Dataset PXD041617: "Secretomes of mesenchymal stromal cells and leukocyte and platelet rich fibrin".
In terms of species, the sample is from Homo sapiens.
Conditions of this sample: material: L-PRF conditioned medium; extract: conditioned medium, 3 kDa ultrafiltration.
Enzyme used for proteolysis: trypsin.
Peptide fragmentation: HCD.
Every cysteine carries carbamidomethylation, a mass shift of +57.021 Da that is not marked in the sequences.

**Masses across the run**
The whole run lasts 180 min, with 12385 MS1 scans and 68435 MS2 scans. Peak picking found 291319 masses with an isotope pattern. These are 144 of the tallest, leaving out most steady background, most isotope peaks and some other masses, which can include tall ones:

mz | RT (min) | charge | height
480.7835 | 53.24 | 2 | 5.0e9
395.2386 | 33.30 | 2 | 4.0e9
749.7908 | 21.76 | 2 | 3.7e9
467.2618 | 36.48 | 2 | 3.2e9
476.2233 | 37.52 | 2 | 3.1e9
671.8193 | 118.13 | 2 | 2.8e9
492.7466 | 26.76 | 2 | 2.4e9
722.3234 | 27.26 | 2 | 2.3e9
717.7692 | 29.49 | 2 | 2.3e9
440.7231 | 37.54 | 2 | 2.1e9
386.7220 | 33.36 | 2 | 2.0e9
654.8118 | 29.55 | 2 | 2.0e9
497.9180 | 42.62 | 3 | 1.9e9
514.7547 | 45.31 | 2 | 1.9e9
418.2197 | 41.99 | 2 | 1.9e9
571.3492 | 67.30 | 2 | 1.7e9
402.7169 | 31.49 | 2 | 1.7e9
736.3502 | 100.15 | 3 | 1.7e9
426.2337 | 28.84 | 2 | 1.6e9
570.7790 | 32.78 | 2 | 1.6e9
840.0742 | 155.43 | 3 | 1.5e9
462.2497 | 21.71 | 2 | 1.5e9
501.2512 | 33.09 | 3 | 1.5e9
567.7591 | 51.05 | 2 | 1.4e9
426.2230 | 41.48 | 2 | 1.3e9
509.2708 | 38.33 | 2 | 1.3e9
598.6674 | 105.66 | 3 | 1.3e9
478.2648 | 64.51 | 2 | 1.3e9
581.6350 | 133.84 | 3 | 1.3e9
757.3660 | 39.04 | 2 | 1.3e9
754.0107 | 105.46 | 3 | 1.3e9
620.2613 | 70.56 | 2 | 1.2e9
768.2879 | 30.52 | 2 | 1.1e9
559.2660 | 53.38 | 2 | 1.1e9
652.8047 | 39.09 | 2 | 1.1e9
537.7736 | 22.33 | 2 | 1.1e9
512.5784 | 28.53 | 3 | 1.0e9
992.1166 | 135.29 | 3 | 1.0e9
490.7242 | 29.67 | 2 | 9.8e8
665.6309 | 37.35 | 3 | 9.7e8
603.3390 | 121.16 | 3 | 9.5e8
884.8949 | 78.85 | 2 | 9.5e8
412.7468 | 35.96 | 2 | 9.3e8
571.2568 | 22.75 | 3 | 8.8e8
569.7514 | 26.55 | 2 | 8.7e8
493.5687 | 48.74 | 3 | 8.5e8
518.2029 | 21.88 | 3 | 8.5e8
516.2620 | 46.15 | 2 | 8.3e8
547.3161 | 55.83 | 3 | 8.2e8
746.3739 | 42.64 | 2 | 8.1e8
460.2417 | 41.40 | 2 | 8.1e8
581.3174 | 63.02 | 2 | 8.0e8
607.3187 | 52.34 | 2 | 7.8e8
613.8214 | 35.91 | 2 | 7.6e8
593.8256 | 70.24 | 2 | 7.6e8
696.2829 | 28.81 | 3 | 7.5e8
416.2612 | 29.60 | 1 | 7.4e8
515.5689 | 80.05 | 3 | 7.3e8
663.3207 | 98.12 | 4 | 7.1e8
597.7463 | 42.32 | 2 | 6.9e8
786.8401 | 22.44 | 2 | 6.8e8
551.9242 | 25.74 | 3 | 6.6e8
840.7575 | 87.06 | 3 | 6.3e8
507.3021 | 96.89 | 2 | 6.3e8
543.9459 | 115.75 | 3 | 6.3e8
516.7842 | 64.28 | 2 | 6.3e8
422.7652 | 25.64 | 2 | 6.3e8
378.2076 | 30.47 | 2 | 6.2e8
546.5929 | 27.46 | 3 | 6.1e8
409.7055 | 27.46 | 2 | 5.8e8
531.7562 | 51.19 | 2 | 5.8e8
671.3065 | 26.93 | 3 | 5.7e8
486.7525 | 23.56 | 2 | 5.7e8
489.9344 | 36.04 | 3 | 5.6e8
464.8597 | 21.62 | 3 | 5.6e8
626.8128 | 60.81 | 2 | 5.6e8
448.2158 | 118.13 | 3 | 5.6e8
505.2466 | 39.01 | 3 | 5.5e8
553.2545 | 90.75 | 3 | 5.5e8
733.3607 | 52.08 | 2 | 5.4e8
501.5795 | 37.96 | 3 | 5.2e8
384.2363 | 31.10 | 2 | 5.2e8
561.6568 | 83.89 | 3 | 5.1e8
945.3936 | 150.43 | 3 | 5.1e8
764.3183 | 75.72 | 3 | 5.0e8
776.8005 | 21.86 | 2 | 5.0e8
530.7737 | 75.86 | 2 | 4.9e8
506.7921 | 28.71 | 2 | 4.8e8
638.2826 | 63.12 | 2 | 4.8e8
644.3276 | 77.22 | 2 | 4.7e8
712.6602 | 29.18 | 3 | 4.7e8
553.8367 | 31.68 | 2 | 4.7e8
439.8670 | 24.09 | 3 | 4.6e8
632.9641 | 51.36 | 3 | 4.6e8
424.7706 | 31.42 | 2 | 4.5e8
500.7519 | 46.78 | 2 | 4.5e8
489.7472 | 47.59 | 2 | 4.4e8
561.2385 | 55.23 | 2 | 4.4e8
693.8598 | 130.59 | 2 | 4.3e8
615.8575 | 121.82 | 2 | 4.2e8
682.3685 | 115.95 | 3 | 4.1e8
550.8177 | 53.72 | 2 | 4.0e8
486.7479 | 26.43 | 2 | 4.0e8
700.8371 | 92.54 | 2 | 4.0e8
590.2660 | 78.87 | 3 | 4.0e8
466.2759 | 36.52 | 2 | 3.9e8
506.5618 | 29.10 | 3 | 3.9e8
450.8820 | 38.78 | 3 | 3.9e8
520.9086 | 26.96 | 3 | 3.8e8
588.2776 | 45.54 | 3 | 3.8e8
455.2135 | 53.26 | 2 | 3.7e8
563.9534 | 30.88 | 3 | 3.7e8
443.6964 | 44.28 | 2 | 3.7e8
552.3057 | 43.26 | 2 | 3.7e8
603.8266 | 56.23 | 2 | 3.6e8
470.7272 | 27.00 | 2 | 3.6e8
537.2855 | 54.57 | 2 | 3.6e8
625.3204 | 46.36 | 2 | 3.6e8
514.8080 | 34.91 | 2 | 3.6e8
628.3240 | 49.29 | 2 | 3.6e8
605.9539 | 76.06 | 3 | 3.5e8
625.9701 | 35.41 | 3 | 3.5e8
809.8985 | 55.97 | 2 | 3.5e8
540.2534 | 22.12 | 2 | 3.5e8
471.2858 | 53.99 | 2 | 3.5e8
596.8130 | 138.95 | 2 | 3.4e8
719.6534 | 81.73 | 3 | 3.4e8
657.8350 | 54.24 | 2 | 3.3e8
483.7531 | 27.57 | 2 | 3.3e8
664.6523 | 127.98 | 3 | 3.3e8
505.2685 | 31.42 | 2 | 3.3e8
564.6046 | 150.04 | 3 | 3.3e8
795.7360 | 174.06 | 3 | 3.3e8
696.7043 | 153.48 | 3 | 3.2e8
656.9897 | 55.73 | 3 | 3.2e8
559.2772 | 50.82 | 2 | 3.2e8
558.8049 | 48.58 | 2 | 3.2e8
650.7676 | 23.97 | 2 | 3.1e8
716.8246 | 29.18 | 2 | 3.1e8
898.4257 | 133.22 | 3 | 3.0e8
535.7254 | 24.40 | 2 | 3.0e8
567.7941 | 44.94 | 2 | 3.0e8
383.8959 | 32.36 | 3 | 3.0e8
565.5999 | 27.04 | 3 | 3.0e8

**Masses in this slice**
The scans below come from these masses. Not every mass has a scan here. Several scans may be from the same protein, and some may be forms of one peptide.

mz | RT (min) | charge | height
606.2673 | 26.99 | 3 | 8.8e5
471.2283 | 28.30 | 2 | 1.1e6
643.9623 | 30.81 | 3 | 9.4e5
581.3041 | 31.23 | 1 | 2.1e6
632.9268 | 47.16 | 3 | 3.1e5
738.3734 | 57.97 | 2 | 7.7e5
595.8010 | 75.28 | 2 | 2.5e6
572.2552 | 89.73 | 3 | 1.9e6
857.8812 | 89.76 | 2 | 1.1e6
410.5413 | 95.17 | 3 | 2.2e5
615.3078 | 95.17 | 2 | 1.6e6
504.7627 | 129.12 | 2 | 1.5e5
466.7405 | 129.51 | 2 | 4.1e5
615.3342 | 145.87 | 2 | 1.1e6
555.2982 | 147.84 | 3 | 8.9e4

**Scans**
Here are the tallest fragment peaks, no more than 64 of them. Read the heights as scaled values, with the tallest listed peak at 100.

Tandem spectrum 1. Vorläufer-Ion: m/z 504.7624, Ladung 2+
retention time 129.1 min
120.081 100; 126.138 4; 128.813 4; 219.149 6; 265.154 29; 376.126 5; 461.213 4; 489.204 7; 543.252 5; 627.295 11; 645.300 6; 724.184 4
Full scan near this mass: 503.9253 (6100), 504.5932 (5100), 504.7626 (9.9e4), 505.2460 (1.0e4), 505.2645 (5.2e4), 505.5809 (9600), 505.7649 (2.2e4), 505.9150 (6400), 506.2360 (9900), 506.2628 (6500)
Peptide: CGTGIVGVFV (prob. 0.85)
From: PDZ and LIM domain protein 1 (PDLIM1, O00151)
Explained peaks: 120.081 imm F; 265.154 y2; 376.126 b4; 489.204 b5; 627.295 b7-H2O; 645.300 b7

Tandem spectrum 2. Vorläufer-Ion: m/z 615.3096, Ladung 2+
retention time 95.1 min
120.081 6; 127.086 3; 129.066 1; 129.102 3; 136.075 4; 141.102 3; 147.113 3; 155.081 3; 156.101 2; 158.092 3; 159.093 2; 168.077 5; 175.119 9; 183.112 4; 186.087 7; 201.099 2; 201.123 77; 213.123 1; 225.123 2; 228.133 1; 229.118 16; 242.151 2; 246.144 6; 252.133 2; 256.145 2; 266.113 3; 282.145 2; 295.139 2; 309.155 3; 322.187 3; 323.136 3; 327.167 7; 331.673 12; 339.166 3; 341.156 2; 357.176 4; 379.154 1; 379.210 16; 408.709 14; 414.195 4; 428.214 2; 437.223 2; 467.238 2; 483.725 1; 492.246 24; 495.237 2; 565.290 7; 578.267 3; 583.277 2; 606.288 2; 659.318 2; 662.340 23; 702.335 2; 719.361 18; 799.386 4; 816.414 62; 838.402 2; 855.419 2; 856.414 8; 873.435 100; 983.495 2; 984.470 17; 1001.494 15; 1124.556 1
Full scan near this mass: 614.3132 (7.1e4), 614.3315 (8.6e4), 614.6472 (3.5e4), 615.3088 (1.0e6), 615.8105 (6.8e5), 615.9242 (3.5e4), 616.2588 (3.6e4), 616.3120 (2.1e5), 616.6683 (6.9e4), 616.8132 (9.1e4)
Peptide: DLQGPGPWGFR (prob. 0.99)
From: PDZ and LIM domain protein 1 (PDLIM1, O00151)
Explained peaks: 120.081 imm F; 127.086 internal GP-CO; 155.081 internal GP; 158.092 y1-NH3; 159.093 imm W; 175.119 y1; 186.087 internal QG; 201.123 a2; 229.118 b2; 242.151 internal LQ; 252.133 internal PGP; 309.155 internal GPGP; 322.187 y2; 331.673 y5^2+; 339.166 b3-H2O; 357.176 b3; 379.210 y3; 408.709 y7^2+; 414.195 b4; 437.223 y8^2+; 495.237 internal PGPWG; 565.290 y4; 662.340 y5; 702.335 y6-NH3; 719.361 y6; 799.386 y7-NH3; 816.414 y7; 856.414 y8-NH3; 873.435 y8; 984.470 y9-NH3; 1001.494 y9

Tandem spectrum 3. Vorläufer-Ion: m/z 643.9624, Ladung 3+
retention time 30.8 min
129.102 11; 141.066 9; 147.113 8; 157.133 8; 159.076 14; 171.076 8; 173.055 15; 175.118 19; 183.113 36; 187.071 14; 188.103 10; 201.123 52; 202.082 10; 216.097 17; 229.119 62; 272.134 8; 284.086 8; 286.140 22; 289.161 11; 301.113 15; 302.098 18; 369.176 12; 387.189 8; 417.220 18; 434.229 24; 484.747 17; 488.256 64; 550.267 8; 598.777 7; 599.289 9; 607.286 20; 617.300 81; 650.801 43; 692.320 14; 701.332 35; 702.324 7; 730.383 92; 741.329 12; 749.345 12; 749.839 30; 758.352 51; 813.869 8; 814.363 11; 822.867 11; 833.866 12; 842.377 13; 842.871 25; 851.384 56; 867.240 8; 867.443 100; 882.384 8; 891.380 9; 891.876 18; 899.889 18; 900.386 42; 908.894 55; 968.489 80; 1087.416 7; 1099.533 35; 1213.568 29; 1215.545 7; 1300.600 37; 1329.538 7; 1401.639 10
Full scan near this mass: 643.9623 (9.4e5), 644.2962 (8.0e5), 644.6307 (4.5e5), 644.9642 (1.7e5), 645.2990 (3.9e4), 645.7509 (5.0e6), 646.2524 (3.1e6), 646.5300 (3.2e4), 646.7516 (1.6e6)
Peptide: IDGENTSNMTHLEAQNR (prob. 0.99)
From: PDZ and LIM domain protein 1 (PDLIM1, O00151)
Explained peaks: 159.076 internal GE-CO; 173.055 internal DG; 175.118 y1; 187.071 internal GE; 188.103 internal NT-CO; 201.123 a2; 202.082 internal SN; 216.097 internal NT; 229.119 b2; 272.134 y2-NH3; 284.086 internal DGE-H2O; 286.140 b3; 289.161 y2; 301.113 internal GEN; 302.098 internal DGE; 417.220 y3; 434.229 y7^2+; 484.747 y8^2+; 488.256 y4; 550.267 y9^2+; 598.777 y10-NH3^2+; 599.289 y5-H2O; 607.286 y10^2+; 617.300 y5; 650.801 y11^2+; 692.320 y12-H2O^2+; 701.332 y12^2+; 730.383 y6; 749.345 y13-H2O^2+; 749.839 y13-NH3^2+; 758.352 y13^2+; 813.869 y14-H2O^2+; 814.363 y14-NH3^2+; 822.867 y14^2+; 842.377 y15-H2O^2+; 842.871 y15-NH3^2+; 851.384 y15^2+; 867.443 y7; 899.889 y16-H2O^2+; 900.386 y16-NH3^2+; 908.894 y16^2+; 968.489 y8; 1099.533 y9; 1213.568 y10; 1300.600 y11; 1401.639 y12

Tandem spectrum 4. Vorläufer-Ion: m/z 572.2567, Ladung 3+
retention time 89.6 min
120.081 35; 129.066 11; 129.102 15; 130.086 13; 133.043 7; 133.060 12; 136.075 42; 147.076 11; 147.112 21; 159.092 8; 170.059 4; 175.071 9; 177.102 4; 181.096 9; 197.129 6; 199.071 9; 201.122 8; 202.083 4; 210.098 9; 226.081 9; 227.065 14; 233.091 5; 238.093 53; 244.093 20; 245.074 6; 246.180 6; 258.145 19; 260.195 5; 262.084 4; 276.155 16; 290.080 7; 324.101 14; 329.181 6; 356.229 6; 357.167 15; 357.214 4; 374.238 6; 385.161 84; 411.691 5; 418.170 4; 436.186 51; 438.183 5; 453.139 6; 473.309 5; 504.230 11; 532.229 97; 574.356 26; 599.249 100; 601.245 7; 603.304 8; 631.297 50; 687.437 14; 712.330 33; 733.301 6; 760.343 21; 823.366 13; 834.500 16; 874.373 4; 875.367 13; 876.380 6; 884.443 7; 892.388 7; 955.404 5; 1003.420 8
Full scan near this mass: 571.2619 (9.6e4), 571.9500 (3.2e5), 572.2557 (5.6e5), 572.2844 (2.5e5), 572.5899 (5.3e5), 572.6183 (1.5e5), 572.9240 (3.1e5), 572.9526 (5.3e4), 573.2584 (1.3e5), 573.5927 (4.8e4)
Peptide: [Carbamyl]-GHFFVEDQIYCEK (prob. 0.90)
From: PDZ and LIM domain protein 1 (PDLIM1, O00151)
Explained peaks: 120.081 imm F; 129.102 y1-H2O; 130.086 y1-NH3; 133.043 imm C(cam); 136.075 imm Y; 147.112 y1; 210.098 a2; 227.065 internal ED-H2O; 238.093 b2; 244.093 internal DQ; 245.074 internal ED; 258.145 y2-H2O; 262.084 internal CE-CO; 276.155 y2; 290.080 internal CE; 324.101 internal YC; 357.167 a3; 385.161 b3; 411.691 y6-H2O^2+; 418.170 y3-H2O; 436.186 y3; 438.183 b7^2+; 532.229 b4; 599.249 y4; 603.304 a5; 631.297 b5; 712.330 y5; 760.343 b6; 823.366 y6-NH3; 875.367 b7; 955.404 y7; 1003.420 b8

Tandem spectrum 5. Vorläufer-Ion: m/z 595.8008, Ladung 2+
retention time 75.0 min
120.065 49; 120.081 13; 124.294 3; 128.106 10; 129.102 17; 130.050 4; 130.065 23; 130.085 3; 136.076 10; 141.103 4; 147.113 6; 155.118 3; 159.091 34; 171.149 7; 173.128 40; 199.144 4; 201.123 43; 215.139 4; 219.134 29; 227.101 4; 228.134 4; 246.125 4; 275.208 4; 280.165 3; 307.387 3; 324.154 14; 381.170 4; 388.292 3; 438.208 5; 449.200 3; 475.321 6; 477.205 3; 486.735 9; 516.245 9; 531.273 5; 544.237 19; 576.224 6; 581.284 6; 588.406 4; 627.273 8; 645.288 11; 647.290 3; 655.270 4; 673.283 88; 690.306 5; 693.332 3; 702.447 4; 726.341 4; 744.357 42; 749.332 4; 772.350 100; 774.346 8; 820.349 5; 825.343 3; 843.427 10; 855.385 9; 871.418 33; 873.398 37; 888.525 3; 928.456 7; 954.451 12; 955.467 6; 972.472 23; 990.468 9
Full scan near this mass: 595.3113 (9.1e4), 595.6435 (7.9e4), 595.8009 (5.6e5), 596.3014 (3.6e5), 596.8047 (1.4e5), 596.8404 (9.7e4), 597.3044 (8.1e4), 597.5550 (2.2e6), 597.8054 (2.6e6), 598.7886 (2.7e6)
Peptide: VTPPEGYEVVT (prob. 0.99)
From: PDZ and LIM domain protein 1 (PDLIM1, O00151)
Explained peaks: 120.065 y1; 136.076 imm Y; 173.128 a2; 201.123 b2; 219.134 y2; 280.165 b3-H2O; 324.154 internal PPE; 449.200 internal GYEV; 544.237 internal PPEGY; 581.284 b6; 673.283 internal PPEGYE; 726.341 b7-H2O; 744.357 b7; 855.385 b8-H2O; 873.398 b8; 954.451 b9-H2O; 972.472 b9; 990.468 y9

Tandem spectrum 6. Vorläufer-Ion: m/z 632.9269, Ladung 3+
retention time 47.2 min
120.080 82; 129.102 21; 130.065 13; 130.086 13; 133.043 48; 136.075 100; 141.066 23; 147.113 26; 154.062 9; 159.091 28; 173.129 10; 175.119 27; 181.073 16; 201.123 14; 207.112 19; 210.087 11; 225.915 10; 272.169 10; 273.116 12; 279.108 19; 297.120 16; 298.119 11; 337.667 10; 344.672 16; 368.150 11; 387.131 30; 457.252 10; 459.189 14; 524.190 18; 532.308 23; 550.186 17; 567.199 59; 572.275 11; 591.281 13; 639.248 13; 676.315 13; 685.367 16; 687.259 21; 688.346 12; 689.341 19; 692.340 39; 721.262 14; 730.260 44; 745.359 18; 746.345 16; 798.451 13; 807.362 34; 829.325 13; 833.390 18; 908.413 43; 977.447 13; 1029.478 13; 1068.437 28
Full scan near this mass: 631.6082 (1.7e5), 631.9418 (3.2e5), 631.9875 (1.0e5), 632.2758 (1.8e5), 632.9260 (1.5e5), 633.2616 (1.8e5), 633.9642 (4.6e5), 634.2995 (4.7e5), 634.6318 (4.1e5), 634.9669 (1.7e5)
Peptide: [Carbamyl]-HPECYVCTDCGTNLK (prob. 0.90)
From: PDZ and LIM domain protein 1 (PDLIM1, O00151)
Explained peaks: 129.102 y1-H2O; 130.086 y1-NH3; 133.043 imm C(cam); 136.075 imm Y; 147.113 y1; 181.073 b1; 337.667 y6-H2O^2+; 387.131 internal PEC; 532.308 y5; 567.199 b4; 692.340 y6; 730.260 b5; 807.362 y7; 829.325 b6; 908.413 y8; 1068.437 y9

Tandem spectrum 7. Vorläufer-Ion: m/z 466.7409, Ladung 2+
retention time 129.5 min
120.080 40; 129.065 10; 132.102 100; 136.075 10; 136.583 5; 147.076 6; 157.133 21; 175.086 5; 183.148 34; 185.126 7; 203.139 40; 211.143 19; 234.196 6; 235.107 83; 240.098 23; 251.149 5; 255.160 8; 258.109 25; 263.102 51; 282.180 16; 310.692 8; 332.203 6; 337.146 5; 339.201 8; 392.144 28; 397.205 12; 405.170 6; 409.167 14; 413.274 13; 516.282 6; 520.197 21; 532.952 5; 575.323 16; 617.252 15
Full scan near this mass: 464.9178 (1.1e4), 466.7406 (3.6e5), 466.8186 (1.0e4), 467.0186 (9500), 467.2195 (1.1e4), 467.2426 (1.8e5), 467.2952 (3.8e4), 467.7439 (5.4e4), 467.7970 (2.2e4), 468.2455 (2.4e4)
Peptide: DFEQPLAI (prob. 0.99)
From: PDZ and LIM domain protein 1 (PDLIM1, O00151)
Explained peaks: 120.080 imm F; 132.102 y1; 183.148 internal PL-CO; 185.126 y2-H2O; 203.139 y2; 211.143 internal PL; 235.107 a2; 240.098 internal EQ-H2O; 258.109 internal EQ; 263.102 b2; 282.180 internal PLA; 339.201 internal QPL; 392.144 b3; 413.274 y4; 520.197 b4; 617.252 b5

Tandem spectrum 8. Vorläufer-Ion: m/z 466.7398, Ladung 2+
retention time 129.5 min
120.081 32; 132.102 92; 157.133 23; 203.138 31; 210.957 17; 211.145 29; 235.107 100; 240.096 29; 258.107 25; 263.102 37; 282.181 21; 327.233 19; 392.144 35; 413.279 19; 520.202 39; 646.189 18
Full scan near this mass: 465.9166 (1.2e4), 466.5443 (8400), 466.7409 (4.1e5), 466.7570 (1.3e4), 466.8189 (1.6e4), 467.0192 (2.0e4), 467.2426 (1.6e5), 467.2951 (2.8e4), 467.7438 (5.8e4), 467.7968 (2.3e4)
Same precursor as scan 7 and at about the same time. Recurring here: scan 7's b2, b3, b4, y1, y2 and y4.
Peptide: DFEQPLAI (prob. 0.99)
From: PDZ and LIM domain protein 1 (PDLIM1, O00151)
Explained peaks: 120.081 imm F; 132.102 y1; 203.138 y2; 211.145 internal PL; 235.107 a2; 240.096 internal EQ-H2O; 258.107 internal EQ; 263.102 b2; 282.181 internal PLA; 392.144 b3; 413.279 y4; 520.202 b4

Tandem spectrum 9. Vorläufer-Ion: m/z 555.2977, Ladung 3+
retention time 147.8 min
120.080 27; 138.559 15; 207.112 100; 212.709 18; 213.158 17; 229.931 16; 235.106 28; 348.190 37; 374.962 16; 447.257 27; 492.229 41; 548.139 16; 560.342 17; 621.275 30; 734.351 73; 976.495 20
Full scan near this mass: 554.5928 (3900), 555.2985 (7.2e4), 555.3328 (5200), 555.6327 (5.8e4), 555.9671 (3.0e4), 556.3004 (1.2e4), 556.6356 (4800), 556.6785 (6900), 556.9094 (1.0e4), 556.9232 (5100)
Peptide: SFLVLQEILESEEK (prob. 0.99)
From: PDZ and LIM domain protein 1 (PDLIM1, O00151)
Explained peaks: 120.080 imm F; 207.112 a2; 213.158 internal LV; 235.106 b2; 348.190 b3; 447.257 b4; 492.229 y4; 560.342 b5; 621.275 y5; 734.351 y6; 976.495 y8

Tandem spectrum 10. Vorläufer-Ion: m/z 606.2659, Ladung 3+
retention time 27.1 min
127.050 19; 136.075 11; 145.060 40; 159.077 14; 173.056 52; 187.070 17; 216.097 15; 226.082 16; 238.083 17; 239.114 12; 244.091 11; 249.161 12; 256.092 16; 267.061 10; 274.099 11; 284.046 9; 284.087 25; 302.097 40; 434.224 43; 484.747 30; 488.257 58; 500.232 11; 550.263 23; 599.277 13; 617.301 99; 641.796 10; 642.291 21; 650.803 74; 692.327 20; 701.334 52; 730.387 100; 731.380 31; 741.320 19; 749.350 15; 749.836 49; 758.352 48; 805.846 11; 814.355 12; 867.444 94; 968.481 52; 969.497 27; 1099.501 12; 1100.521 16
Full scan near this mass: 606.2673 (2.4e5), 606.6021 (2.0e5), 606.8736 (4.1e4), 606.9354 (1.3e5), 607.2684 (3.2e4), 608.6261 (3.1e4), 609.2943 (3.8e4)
Against scan 3, this peptide measures about 113.09 Da lighter. Shared peaks include that scan's y7, y7^2+, y8, y8^2+, y9^2+, y11^2+, y12^2+ and y13^2+. Shifted by that mass: that scan's b3 to 173.056 (b2 here).
Peptide: DGENTSNMTHLEAQNR (prob. 0.99)
From: PDZ and LIM domain protein 1 (PDLIM1, O00151)
Explained peaks: 145.060 a2; 159.077 internal GE-CO; 173.056 b2; 187.070 internal GE; 216.097 internal NT; 226.082 internal EN-H2O; 239.114 internal TH; 244.091 internal EN; 274.099 a3; 284.087 b3-H2O; 302.097 b3; 434.224 y7^2+; 484.747 y8^2+; 488.257 y4; 550.263 y9^2+; 617.301 y5; 641.796 y11-H2O^2+; 642.291 y11-NH3^2+; 650.803 y11^2+; 692.327 y12-H2O^2+; 701.334 y12^2+; 730.387 y6; 749.350 y13-H2O^2+; 749.836 y13-NH3^2+; 758.352 y13^2+; 814.355 y14-NH3^2+; 867.444 y7; 968.481 y8

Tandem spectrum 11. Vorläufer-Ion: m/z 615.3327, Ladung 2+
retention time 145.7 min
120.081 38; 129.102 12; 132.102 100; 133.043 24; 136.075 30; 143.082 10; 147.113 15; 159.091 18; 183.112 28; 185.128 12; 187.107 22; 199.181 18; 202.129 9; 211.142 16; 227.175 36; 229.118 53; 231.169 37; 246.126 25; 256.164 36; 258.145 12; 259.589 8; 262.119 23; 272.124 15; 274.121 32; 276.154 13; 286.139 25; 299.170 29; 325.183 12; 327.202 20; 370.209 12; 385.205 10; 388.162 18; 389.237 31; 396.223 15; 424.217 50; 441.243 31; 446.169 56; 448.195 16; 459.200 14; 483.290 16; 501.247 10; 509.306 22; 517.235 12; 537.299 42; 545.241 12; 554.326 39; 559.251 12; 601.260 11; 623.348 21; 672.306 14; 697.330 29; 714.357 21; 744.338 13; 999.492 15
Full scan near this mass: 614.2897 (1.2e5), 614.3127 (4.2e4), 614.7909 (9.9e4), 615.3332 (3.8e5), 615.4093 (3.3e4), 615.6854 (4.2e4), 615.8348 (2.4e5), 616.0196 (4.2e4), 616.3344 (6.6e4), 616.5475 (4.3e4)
Peptide: AALANLCIGDVI (prob. 0.99)
From: PDZ and LIM domain protein 1 (PDLIM1, O00151)
Explained peaks: 132.102 y1; 133.043 imm C(cam); 143.082 b2; 231.169 y2; 256.164 b3; 272.124 internal GDV; 286.139 internal IGD; 299.170 internal LAN; 327.202 b4; 370.209 internal ALAN; 385.205 y4-H2O; 388.162 internal NLC; 424.217 b5-NH3; 441.243 b5; 446.169 internal CIGD; 459.200 internal ANLC; 501.247 internal NLCI; 537.299 b6-NH3; 554.326 b6; 697.330 b7-NH3; 714.357 b7; 999.492 b10

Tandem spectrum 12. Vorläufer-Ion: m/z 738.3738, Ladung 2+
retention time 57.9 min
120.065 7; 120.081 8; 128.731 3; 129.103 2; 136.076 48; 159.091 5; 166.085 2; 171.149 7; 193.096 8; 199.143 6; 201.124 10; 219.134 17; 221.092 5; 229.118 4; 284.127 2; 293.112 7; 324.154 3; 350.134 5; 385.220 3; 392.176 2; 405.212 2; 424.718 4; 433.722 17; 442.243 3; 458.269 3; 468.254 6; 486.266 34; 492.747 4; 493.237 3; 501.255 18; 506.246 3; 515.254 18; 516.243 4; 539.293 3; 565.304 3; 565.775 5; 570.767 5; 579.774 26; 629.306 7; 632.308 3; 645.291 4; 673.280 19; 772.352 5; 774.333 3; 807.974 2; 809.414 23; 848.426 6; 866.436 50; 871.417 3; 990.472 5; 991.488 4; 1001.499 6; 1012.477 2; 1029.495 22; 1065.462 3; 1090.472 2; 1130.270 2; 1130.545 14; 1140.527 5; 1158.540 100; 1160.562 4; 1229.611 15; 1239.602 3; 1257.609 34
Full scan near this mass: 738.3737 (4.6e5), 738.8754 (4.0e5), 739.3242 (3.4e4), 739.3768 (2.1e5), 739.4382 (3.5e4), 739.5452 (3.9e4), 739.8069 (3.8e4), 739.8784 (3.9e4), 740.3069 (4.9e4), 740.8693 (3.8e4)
Compared with scan 5, this peptide measures about 285.15 Da heavier. Recurring here: that scan's y1, y2 and y9. Moved by the same mass: that scan's b2 to 486.266 (b4 here), b6 to 866.436 (b8 here), b7 to 1029.495 (b9 here), b8 to 1158.540 (b10 here), b9 to 1257.609 (b11 here).
Peptide: ERVTPPEGYEVVT (prob. 0.99)
From: PDZ and LIM domain protein 1 (PDLIM1, O00151)
Explained peaks: 120.065 y1; 136.076 imm Y; 171.149 internal VV-CO; 193.096 internal GY-CO; 199.143 internal VV; 201.124 y2-H2O; 219.134 y2; 221.092 internal GY; 229.118 internal EV; 293.112 internal YE; 324.154 internal PPE; 350.134 internal EGY; 385.220 b3; 405.212 b7^2+; 424.718 b8-H2O^2+; 433.722 b8^2+; 458.269 a4; 468.254 b4-H2O; 486.266 b4; 506.246 b9-H2O^2+; 515.254 b9^2+; 565.304 b5-H2O; 570.767 b10-H2O^2+; 579.774 b10^2+; 629.306 b11^2+; 673.280 internal PPEGYE; 809.414 b7; 848.426 b8-H2O; 866.436 b8; 990.472 y9; 1001.499 a9; 1012.477 b9-NH3; 1029.495 b9; 1130.545 a10; 1140.527 b10-H2O; 1158.540 b10; 1229.611 a11; 1239.602 b11-H2O; 1257.609 b11

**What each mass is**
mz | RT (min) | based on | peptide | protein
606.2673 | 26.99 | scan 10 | DGENTSNMTHLEAQNR | PDLIM1
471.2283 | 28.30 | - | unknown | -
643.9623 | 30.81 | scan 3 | IDGENTSNMTHLEAQNR | PDLIM1
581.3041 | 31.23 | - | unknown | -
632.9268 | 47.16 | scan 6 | [Carbamyl]-HPECYVCTDCGTNLK | PDLIM1
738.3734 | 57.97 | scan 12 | ERVTPPEGYEVVT | PDLIM1
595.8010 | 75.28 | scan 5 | VTPPEGYEVVT | PDLIM1
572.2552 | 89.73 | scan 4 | [Carbamyl]-GHFFVEDQIYCEK | PDLIM1
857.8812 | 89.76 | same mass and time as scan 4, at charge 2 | [Carbamyl]-GHFFVEDQIYCEK | PDLIM1
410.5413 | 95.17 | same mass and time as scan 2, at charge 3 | DLQGPGPWGFR | PDLIM1
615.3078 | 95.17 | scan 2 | DLQGPGPWGFR | PDLIM1
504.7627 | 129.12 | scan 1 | CGTGIVGVFV | PDLIM1
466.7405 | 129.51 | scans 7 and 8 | DFEQPLAI | PDLIM1
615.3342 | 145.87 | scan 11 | AALANLCIGDVI | PDLIM1
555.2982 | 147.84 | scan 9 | SFLVLQEILESEEK | PDLIM1

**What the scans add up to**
- Scans 1, 2, 3, 4, 5, 6, 7, 8, 9, 10, 11 and 12: 11 peptides of PDZ and LIM domain protein 1 (PDLIM1, O00151). These scans cover residues 7-17, 23-30, 39-50, 53-69, 215-228, 263-272, 280-294, 297-309 and 313-325 of its 329 residues.